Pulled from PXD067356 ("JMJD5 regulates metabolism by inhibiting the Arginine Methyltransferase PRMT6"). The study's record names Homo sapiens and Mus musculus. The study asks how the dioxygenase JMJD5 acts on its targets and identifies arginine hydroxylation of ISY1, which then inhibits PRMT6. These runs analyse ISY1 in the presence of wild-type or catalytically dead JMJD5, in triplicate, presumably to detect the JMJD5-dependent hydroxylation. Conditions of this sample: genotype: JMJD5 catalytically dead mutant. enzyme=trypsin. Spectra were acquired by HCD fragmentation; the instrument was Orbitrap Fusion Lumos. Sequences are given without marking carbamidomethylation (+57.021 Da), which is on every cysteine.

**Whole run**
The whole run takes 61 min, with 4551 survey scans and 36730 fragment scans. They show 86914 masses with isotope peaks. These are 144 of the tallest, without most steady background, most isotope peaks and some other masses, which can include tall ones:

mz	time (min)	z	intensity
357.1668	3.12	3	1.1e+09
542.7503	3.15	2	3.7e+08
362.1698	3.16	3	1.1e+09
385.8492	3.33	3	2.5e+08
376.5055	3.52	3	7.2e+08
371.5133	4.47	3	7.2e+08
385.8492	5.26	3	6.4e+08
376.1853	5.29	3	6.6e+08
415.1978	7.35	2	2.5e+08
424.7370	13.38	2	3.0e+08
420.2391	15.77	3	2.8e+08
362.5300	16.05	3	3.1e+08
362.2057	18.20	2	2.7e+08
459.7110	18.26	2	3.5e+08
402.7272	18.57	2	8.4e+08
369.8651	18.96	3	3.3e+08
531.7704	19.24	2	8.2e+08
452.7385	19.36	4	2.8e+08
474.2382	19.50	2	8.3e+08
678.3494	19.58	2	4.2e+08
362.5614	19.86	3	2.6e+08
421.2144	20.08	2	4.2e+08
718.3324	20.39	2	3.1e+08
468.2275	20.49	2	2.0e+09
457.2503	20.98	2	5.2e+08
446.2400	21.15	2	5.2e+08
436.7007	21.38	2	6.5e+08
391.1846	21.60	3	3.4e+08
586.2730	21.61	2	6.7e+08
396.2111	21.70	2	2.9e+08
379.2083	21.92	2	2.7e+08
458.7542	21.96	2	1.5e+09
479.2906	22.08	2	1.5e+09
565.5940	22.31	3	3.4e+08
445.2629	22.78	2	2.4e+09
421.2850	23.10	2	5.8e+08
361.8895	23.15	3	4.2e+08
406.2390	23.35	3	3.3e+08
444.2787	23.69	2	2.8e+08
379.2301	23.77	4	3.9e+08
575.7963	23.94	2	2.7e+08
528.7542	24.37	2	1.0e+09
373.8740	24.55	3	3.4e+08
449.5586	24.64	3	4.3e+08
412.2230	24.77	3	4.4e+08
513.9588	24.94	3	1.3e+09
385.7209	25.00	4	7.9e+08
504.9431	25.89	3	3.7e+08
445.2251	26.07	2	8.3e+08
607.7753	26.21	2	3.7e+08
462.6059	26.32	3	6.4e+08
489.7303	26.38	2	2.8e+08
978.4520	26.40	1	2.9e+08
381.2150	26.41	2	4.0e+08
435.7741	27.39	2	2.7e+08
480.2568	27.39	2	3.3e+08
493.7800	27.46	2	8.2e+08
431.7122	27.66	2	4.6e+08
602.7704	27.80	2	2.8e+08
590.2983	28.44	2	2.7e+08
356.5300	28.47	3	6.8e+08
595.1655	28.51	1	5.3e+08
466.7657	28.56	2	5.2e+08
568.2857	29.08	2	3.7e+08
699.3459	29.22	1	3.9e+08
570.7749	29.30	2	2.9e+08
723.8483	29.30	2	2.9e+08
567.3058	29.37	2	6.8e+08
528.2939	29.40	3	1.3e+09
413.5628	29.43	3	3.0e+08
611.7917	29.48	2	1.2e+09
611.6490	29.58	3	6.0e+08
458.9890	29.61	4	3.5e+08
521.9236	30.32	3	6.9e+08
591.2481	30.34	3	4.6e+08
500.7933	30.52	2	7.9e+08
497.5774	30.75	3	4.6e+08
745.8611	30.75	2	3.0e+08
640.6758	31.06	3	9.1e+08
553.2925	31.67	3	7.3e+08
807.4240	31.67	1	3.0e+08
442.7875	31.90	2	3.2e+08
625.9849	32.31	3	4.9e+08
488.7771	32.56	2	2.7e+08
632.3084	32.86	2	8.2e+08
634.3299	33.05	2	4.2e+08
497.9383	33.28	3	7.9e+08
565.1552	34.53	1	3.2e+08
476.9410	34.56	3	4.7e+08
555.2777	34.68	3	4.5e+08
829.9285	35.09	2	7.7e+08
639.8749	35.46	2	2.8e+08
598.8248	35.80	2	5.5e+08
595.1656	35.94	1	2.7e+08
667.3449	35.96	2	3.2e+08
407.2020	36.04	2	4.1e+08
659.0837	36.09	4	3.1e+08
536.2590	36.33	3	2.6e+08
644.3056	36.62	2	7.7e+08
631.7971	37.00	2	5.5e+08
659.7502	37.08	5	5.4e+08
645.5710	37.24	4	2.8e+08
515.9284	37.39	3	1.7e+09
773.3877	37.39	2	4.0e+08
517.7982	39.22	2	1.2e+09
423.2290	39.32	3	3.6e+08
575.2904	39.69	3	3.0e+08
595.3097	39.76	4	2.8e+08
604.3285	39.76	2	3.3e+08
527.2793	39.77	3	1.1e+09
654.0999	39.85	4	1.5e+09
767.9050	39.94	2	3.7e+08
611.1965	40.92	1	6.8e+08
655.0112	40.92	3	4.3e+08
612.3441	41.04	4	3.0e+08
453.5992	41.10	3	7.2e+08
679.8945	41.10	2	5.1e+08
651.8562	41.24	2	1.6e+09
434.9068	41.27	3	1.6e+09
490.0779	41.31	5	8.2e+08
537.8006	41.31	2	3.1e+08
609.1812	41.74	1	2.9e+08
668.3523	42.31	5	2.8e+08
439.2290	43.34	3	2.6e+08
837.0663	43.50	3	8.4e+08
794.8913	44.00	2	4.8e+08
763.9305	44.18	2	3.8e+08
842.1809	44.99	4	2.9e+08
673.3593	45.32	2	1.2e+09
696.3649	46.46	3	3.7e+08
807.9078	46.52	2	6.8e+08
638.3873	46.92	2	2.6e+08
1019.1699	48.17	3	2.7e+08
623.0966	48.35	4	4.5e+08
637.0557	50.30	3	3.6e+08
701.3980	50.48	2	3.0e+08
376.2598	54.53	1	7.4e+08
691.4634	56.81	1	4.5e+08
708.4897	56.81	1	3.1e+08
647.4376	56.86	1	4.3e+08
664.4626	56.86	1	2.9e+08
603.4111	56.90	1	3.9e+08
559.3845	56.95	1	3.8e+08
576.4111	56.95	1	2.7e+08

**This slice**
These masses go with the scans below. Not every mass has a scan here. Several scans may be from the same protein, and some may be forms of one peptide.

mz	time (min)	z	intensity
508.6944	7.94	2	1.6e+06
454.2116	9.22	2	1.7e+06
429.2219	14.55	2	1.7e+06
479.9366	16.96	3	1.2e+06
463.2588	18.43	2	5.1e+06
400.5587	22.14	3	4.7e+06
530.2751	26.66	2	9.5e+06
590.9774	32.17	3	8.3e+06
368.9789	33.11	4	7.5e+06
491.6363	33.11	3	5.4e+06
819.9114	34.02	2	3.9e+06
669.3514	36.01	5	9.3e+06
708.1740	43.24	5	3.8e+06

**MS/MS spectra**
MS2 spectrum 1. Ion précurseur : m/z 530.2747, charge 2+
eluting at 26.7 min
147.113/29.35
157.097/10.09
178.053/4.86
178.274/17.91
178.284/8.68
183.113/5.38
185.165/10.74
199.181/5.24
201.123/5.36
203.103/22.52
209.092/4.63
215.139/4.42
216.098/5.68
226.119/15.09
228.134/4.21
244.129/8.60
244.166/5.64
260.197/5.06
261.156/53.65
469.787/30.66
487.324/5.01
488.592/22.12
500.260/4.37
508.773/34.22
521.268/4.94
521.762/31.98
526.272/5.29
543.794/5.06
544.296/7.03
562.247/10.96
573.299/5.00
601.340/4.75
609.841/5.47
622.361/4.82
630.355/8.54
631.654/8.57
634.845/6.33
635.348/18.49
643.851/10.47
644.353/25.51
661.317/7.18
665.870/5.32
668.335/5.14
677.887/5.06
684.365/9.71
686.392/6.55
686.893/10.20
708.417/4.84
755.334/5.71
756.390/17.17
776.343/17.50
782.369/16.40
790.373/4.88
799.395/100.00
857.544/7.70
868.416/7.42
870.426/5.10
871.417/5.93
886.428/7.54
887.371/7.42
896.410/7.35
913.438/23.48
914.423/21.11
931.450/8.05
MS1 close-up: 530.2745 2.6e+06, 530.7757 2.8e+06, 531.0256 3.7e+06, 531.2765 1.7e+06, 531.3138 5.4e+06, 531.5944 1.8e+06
Peaks accounted for:
b6 799.40
y2 261.16
precursor-NH3²⁺ 521.76
y1 147.11
b7 913.44
b6-NH3 782.37
b1 157.10
b5 684.37
y2-NH3 244.13
y7-NH3 886.43
b7-NH3 896.41
precursor-H2O²⁺ 521.27
y6 790.37
Proposed peptide: [Carbamyl]-LLREEDNK - very likely, 85%; alternatively none of these - long shot, 15%
Source protein: Stromal membrane-associated protein 1 (SMAP1, Q8IYB5)

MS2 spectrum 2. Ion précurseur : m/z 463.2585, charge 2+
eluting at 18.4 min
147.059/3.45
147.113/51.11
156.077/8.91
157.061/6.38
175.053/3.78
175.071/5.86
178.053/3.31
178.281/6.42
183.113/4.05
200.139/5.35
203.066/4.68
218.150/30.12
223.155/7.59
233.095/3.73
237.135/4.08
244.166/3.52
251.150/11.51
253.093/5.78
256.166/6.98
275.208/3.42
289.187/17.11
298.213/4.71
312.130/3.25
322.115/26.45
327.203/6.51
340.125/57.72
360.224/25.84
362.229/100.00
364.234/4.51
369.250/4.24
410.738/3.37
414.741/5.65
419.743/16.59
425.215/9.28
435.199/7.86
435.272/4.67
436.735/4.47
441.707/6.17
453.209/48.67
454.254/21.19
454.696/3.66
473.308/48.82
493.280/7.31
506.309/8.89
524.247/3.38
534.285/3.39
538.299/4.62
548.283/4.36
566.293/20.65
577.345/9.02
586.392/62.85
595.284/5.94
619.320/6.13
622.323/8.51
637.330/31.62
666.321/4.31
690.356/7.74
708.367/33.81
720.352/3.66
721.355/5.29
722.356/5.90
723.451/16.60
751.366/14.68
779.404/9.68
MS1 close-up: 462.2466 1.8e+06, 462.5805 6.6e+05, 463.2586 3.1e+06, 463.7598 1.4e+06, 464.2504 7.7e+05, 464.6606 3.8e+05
Peaks accounted for:
y7²⁺ 362.23
y6 586.39
b3 340.13
y1 147.11
y5 473.31
b4 453.21
b7 708.37
b6 637.33
y2 218.15
b3-H2O 322.12
y4 360.22
precursor-H2O²⁺ 454.25
b5 566.29
y3 289.19
y7 723.45
y8²⁺ 419.74
HL internal 251.15
b8 779.40
a4 425.22
b4-H2O 435.20
b7-H2O 690.36
HL-CO internal 223.16
IAA internal 256.17
IAAA internal 327.20
b6-H2O 619.32
a2 175.07
DH internal 253.09
y2-H2O 200.14
LIA internal 298.21
b2 203.07
HLIA internal 435.27
a5 538.30
HLI internal 364.23
b5-H2O 548.28
LIAA internal 369.25
y8-H2O²⁺ 410.74
a3 312.13
Proposed peptide: SDHLIAAAK - near certain, 99%
Source protein: Spindle and centriole-associated protein 1 (SPICE1, Q8N0Z3)

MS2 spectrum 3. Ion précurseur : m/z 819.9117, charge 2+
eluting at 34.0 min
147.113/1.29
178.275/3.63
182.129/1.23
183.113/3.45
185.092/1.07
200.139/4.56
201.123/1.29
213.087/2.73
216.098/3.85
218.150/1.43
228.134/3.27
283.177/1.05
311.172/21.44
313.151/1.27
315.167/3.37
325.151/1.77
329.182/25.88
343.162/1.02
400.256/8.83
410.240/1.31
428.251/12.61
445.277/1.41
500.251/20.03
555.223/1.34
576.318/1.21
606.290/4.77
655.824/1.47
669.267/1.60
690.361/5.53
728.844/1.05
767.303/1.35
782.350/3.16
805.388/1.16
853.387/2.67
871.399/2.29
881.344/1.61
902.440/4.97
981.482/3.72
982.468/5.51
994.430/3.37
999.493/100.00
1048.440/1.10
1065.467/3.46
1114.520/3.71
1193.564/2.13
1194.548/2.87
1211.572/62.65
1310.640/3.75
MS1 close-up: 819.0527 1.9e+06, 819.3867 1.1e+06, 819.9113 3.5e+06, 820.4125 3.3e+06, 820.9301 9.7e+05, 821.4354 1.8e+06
Peaks accounted for:
y9 999.49
y11 1211.57
b3 329.18
b3-H2O 311.17
y9²⁺ 500.25
b4 428.25
a4 400.26
y6 690.36
y9-NH3 982.47
y8 902.44
y11²⁺ 606.29
y2-H2O 200.14
SQ internal 216.10
y12 1310.64
y9-H2O 981.48
y10 1114.52
b2-H2O 183.11
SQV internal 315.17
QV internal 228.13
b11 1194.55
PD internal 213.09
y11-H2O 1193.56
PPDNMN internal 669.27
y12²⁺ 655.82
y2 218.15
y4 445.28
PPDNM internal 555.22
b4-H2O 410.24
b2 201.12
y1 147.11
y5 576.32
y7 805.39
PD-CO internal 185.09
Proposed peptide: LSQVPDPPDNMNLAK - near certain, 99%
Source protein: Spindle and centriole-associated protein 1 (SPICE1, Q8N0Z3)

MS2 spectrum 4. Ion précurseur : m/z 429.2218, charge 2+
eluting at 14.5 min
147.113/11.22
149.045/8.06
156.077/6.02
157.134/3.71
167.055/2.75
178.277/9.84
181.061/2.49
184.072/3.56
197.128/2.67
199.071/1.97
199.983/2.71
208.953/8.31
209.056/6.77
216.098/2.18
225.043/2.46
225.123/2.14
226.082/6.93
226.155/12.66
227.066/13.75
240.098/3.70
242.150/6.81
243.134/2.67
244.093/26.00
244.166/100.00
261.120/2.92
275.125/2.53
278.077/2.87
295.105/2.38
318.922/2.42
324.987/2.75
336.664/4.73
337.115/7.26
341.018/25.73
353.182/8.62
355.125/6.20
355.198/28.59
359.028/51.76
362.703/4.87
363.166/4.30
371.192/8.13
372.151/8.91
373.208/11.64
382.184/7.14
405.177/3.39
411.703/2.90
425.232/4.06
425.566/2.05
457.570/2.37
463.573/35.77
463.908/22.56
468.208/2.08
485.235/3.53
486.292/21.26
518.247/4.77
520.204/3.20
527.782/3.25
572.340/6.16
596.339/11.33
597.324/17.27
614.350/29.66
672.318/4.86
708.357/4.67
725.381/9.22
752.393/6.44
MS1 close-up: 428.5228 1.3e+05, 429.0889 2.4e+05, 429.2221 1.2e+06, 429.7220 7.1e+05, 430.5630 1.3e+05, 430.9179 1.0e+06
Peaks accounted for:
y2 244.17
y5 614.35
y3-H2O 355.20
b2 244.09
y4 486.29
y5-NH3 597.32
b2-NH3 227.07
y2-H2O 226.16
y3 373.21
y5-H2O 596.34
y1 147.11
y6-NH3 725.38
b3 372.15
QLE-H2O internal 353.18
QLE internal 371.19
b2-H2O 226.08
QL internal 242.15
b3-NH3 355.13
y6-H2O²⁺ 362.70
b4 485.24
LE internal 243.13
a2 216.10
LE-H2O internal 225.12
b4-NH3 468.21
Proposed peptide: DQQLEPK - near certain, 99%
Source protein: Stromal membrane-associated protein 1 (SMAP1, Q8IYB5)

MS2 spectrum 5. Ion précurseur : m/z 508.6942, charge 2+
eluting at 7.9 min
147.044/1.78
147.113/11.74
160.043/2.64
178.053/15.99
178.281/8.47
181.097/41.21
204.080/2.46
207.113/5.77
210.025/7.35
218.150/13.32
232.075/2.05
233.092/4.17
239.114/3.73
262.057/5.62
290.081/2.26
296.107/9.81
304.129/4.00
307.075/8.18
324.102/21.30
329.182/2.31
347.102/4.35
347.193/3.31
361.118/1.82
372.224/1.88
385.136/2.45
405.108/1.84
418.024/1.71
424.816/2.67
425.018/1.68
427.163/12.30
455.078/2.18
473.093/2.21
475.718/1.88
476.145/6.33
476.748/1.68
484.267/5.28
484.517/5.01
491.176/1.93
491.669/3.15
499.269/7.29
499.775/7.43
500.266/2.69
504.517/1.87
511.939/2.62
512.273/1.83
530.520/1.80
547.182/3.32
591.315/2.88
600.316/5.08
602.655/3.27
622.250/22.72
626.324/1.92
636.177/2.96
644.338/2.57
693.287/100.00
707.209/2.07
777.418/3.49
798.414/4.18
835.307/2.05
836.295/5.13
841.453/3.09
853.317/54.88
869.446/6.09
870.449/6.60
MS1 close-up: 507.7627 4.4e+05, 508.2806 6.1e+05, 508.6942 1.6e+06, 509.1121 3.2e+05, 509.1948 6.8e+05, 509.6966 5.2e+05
Peaks accounted for:
y6 693.29
y7 853.32
y5 622.25
b2 324.10
y2 218.15
y7²⁺ 427.16
y1 147.11
a2 296.11
ADCE internal 476.15
y7-NH3 836.30
CAD internal 347.10
y3 347.19
CA-CO internal 204.08
y3-H2O 329.18
CE internal 290.08
y7-H2O 835.31
CA internal 232.08
DCE internal 405.11
CEA internal 361.12
Proposed peptide: YCADCEAK - near certain, 99%
Source protein: Stromal membrane-associated protein 1 (SMAP1, Q8IYB5)

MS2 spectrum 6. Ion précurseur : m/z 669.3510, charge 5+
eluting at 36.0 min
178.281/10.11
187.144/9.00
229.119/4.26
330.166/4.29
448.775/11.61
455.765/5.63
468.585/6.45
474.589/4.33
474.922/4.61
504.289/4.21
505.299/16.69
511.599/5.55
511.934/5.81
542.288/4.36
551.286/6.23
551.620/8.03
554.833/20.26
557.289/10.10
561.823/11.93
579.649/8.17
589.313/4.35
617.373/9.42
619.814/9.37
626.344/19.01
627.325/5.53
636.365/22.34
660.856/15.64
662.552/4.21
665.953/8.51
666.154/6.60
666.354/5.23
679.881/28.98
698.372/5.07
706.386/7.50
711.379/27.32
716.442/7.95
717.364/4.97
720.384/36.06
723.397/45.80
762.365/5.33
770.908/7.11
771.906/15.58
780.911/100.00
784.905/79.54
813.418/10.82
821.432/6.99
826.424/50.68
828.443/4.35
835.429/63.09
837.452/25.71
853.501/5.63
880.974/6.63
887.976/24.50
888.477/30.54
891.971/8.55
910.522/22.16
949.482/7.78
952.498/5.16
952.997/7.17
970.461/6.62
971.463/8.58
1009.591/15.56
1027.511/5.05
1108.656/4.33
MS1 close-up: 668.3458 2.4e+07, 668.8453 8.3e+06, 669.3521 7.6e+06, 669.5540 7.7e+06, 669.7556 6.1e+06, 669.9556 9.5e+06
Peaks accounted for:
y14²⁺ 780.91
b13²⁺ 784.91
b14²⁺ 835.43
b14-H2O²⁺ 826.42
y13²⁺ 723.40
b12²⁺ 720.38
y16²⁺ M+1 888.48
y12²⁺ 679.88
b12-H2O²⁺ 711.38
y15²⁺ 837.45
y16²⁺ 887.98
y11²⁺ 636.37
y8 910.52
y10²⁺ 554.83
b10²⁺ 626.34
y9²⁺ 505.30
b11-H2O²⁺ 660.86
y14-H2O²⁺ 771.91
y9 1009.59
b9²⁺ 561.82
b7²⁺ 448.78
b14³⁺ 557.29
y5 617.37
b15²⁺ 891.97
precursor-NH3⁵⁺ 665.95
y6 716.44
b16²⁺ 949.48
y17²⁺ M+1 953.00
precursor-NH3⁵⁺ M+1 666.15
y7 853.50
y8²⁺ 455.77
precursor-NH3⁵⁺ M+2 666.35
y17²⁺ 952.50
b18-H2O²⁺ 1027.51
y15-H2O²⁺ 828.44
y10 1108.66
TLD internal 330.17
LD internal 229.12
y4 504.29
Proposed peptide: RLQTRLQPEESTETLDSSYVVGHVLNSRK - near certain, 99%
Source protein: Spindle and centriole-associated protein 1 (SPICE1, Q8N0Z3)

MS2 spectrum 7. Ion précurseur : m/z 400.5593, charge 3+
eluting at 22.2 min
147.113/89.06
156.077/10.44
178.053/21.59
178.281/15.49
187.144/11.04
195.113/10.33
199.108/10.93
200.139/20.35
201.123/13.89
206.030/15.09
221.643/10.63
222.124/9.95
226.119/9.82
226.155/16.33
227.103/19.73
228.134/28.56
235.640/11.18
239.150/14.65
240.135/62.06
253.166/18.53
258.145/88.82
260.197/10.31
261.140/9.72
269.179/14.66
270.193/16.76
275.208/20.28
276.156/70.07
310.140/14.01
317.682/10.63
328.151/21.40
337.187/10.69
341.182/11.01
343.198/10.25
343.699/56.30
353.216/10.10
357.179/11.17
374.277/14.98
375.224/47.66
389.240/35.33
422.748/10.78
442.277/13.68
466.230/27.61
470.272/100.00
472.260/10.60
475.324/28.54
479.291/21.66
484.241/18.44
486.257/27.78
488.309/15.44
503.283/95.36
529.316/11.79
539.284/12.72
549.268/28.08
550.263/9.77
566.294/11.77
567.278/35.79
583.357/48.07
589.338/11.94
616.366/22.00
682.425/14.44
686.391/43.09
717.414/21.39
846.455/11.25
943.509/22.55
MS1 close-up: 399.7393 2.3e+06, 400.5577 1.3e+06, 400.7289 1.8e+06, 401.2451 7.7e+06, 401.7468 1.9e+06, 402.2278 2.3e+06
Peaks accounted for:
y4 503.28
y1 147.11
y2-H2O 258.15
y2 276.16
b2-NH3 240.14
b5-NH3 567.28
y3 389.24
LN internal 228.13
y4-NH3 486.26
b4-NH3 466.23
y8 943.51
y5 616.37
PET internal 328.15
y6 717.41
LN-CO internal 200.14
PE internal 227.10
KP internal 226.16
b2-H2O 239.15
PET-H2O internal 310.14
b5-H2O 566.29
y7 846.46
NLE internal 357.18
PE-CO internal 199.11
b3-NH3 337.19
y8²⁺ 472.26
Proposed peptide: QKPETLNLEK - near certain, 99%
Source protein: Spindle and centriole-associated protein 1 (SPICE1, Q8N0Z3)

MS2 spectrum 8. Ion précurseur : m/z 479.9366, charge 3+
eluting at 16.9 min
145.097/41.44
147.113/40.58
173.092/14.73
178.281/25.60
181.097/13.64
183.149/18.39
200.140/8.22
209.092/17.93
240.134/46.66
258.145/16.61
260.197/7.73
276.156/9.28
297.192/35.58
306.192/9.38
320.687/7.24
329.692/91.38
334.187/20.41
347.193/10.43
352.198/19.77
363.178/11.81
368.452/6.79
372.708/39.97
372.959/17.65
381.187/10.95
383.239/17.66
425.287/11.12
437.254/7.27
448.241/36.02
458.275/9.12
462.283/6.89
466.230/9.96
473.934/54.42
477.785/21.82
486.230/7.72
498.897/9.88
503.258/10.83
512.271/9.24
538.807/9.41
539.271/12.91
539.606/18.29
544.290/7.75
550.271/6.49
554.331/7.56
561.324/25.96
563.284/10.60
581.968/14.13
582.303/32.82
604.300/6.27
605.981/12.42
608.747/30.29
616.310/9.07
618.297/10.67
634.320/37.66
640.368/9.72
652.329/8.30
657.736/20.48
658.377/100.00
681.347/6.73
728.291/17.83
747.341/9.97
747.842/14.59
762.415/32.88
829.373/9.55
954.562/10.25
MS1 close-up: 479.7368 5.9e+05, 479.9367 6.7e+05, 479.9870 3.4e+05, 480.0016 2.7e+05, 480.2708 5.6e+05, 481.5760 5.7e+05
Peaks accounted for:
y6 658.38
y6²⁺ 329.69
precursor-H2O³⁺ 473.93
TA-CO internal 145.10
y1 147.11
b6-H2O 634.32
y4 448.24
KPA internal 297.19
b7-H2O 762.42
y5 561.32
y9²⁺ 477.79
b2-H2O 209.09
y2-H2O 258.15
TA internal 173.09
KPAK internal 425.29
b5-H2O 563.28
y3 347.19
y9 954.56
b4-H2O 466.23
y6-H2O 640.37
y2 276.16
PLTAE internal 512.27
b6 652.33
AK internal 200.14
y6-H2O²⁺ 320.69
Proposed peptide: EPEKPAKPLTAEK - near certain, 99%
Source protein: Stromal membrane-associated protein 1 (SMAP1, Q8IYB5)

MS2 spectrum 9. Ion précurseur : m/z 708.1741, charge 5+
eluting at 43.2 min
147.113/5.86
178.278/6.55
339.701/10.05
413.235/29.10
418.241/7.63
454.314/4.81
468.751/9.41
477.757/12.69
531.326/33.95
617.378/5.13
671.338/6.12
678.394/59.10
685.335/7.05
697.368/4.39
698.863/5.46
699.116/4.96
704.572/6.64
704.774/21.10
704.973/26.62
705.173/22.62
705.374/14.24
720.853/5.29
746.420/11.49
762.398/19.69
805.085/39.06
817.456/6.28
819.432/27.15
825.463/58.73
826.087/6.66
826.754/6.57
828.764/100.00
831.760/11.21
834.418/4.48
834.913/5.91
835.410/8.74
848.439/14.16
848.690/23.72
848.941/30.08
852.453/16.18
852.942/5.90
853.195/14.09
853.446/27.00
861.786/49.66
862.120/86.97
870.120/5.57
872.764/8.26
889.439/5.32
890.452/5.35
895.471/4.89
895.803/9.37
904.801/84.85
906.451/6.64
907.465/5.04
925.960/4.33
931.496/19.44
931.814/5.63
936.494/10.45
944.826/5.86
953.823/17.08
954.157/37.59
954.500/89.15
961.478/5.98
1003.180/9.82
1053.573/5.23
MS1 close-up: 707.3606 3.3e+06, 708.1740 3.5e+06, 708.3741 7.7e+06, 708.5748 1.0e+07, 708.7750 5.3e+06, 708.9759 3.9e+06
Peaks accounted for:
b21³⁺ 828.76
y7 954.50
b22³⁺ M+1 862.12
b23³⁺ 904.80
y5 678.39
y6 825.46
b22³⁺ 861.79
b20³⁺ 805.09
b24³⁺ M+1 954.16
y4 531.33
y6²⁺ 413.24
precursor-NH3⁵⁺ M+1 704.97
precursor-NH3⁵⁺ M+2 705.17
precursor-NH3⁵⁺ 704.77
b19³⁺ 762.40
b8 931.50
b24³⁺ 953.82
precursor-NH3⁵⁺ M+3 705.37
y7²⁺ 477.76
b6 746.42
y20³⁺ 831.76
y7-H2O 936.49
y5²⁺ 339.70
y7-H2O²⁺ 468.75
y3 418.24
precursor-H2O⁵⁺ 704.57
b7 817.46
y1 147.11
y8 1053.57
b5 617.38
y22³⁺ 907.47
b4 454.31
Proposed peptide: ARLLYEANLPENFRRPQTDQAVEFFIRDK - near certain, 99%
Source protein: Stromal membrane-associated protein 1 (SMAP1, Q8IYB5)

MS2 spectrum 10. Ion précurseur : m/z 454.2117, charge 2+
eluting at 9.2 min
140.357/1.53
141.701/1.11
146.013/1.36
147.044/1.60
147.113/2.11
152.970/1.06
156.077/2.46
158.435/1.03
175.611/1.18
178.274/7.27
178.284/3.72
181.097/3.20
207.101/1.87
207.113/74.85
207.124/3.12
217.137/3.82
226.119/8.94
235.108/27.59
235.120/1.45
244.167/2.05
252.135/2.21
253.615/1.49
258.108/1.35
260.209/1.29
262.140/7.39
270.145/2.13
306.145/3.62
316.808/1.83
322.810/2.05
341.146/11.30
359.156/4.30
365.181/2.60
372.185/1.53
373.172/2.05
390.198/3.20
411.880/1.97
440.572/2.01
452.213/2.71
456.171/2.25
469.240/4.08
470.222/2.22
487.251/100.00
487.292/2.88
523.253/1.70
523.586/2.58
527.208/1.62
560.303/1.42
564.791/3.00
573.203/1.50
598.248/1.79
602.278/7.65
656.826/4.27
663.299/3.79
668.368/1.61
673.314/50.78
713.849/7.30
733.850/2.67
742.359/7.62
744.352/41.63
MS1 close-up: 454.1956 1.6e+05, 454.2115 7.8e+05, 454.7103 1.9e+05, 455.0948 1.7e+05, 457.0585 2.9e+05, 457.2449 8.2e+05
Peaks accounted for:
y4 487.25
a2 207.11
y6 673.31
y7 744.35
b2 235.11
DPQ internal 341.15
PQ internal 226.12
y5 602.28
y2 262.14
y4-H2O 469.24
b3 306.15
y3 390.20
DPQD internal 456.17
y4-NH3 470.22
y1 147.11
y3-NH3 373.17
y3-H2O 372.19
AAD internal 258.11
Proposed peptide: YAADPQDK - near certain, 99%
Source protein: Deoxynucleotidyltransferase terminal-interacting protein 1 (DNTTIP1, Q9H147)

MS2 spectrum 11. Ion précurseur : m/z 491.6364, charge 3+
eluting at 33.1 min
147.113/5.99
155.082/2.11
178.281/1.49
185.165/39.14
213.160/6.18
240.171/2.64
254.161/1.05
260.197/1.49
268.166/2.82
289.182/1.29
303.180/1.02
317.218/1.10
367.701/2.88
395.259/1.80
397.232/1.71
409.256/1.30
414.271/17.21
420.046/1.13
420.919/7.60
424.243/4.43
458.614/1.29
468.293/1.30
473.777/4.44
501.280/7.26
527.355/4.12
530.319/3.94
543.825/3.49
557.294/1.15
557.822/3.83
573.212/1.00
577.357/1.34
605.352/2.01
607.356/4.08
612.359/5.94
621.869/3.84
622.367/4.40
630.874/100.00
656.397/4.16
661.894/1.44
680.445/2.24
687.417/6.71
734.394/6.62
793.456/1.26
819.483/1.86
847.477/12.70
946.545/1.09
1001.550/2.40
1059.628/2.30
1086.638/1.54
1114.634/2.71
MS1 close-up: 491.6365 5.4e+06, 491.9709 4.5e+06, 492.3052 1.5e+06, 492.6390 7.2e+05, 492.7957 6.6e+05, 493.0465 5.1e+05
Peaks accounted for:
y11²⁺ 630.87
a2 185.17
y4 414.27
y11³⁺ 420.92
y12²⁺ 687.42
PRLTHE internal 734.39
b2 213.16
y1 147.11
b8²⁺ 473.78
y11-NH3²⁺ 622.37
y6 656.40
y5 527.36
b11²⁺ 607.36
b9²⁺ 530.32
y11-H2O²⁺ 621.87
LPG internal 268.17
b9 1059.63
b6 680.45
PG internal 155.08
PRLTH internal 605.35
y7²⁺ 397.23
y2 260.20
b7²⁺ 409.26
PRLT internal 468.29
y12³⁺ 458.61
y7 793.46
y3 317.22
b8 946.55
PR internal 254.16
Proposed peptide: VIPRLTHELPGIK - near certain, 99%
Source protein: Deoxynucleotidyltransferase terminal-interacting protein 1 (DNTTIP1, Q9H147)

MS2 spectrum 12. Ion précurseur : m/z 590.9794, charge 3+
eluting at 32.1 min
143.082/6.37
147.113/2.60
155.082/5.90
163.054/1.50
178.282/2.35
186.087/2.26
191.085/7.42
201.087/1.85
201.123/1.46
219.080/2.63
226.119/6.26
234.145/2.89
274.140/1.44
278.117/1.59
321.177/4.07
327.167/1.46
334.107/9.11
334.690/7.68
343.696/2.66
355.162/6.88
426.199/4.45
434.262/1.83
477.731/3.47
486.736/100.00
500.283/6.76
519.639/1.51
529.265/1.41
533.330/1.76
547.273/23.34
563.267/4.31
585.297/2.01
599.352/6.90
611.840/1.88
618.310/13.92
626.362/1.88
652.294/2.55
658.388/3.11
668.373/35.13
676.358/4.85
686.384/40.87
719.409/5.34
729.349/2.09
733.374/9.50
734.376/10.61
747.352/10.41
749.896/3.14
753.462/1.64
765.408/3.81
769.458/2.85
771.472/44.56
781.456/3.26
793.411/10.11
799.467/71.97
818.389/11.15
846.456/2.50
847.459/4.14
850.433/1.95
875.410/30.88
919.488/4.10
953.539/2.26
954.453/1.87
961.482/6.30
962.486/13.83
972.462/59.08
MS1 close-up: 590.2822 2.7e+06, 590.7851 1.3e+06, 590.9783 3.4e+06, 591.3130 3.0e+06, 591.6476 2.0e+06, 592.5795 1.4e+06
Peaks accounted for:
y10²⁺ 486.74
b7 799.47
y10 972.46
a7 771.47
b6 686.38
b6-H2O 668.37
y9 875.41
y5 547.27
y6 618.31
y8 818.39
y7 747.35
b6-H2O²⁺ 334.69
b5 599.35
PGAE internal 355.16
b4 500.28
PGA internal 226.12
PG internal 155.08
PGAEA internal 426.20
y3 321.18
y10-H2O²⁺ 477.73
b7-H2O 781.46
a6 658.39
y2 234.15
b6²⁺ 343.70
y1 147.11
b9 953.54
y7-H2O 729.35
y10-H2O 954.45
AE internal 201.09
SI internal 201.12
y5²⁺ 274.14
y5-H2O 529.27
Proposed peptide: RTIEVSIPGAEAPESSK - near certain, 99%
Source protein: Spindle and centriole-associated protein 1 (SPICE1, Q8N0Z3)

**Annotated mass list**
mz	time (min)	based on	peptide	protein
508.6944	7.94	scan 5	YCADCEAK	SMAP1
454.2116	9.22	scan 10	YAADPQDK	DNTTIP1
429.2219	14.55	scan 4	DQQLEPK	SMAP1
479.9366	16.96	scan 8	EPEKPAKPLTAEK	SMAP1
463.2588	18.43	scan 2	SDHLIAAAK	SPICE1
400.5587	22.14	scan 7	QKPETLNLEK	SPICE1
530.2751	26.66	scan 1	[Carbamyl]-LLREEDNK	SMAP1
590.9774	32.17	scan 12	RTIEVSIPGAEAPESSK	SPICE1
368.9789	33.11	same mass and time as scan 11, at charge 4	VIPRLTHELPGIK	DNTTIP1
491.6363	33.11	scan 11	VIPRLTHELPGIK	DNTTIP1
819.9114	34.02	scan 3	LSQVPDPPDNMNLAK	SPICE1
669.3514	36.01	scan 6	RLQTRLQPEESTETLDSSYVVGHVLNSRK	SPICE1
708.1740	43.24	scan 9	ARLLYEANLPENFRRPQTDQAVEFFIRDK	SMAP1

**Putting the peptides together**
- Scans 1, 4, 5, 8 and 9: 5 peptides of Stromal membrane-associated protein 1 (SMAP1, Q8IYB5). These scans cover residues 24-39, 94-122, 180-192 and 197-203 of its 467 residues.
- Scans 2, 3, 6, 7 and 12: 5 peptides of Spindle and centriole-associated protein 1 (SPICE1, Q8N0Z3). These scans cover residues 80-89, 112-120, 261-289, 509-523 and 779-795 of its 855 residues.
- Scans 10 and 11: 2 peptides of Deoxynucleotidyltransferase terminal-interacting protein 1 (DNTTIP1, Q9H147). These scans cover residues 135-147 and 242-249 of its 329 residues.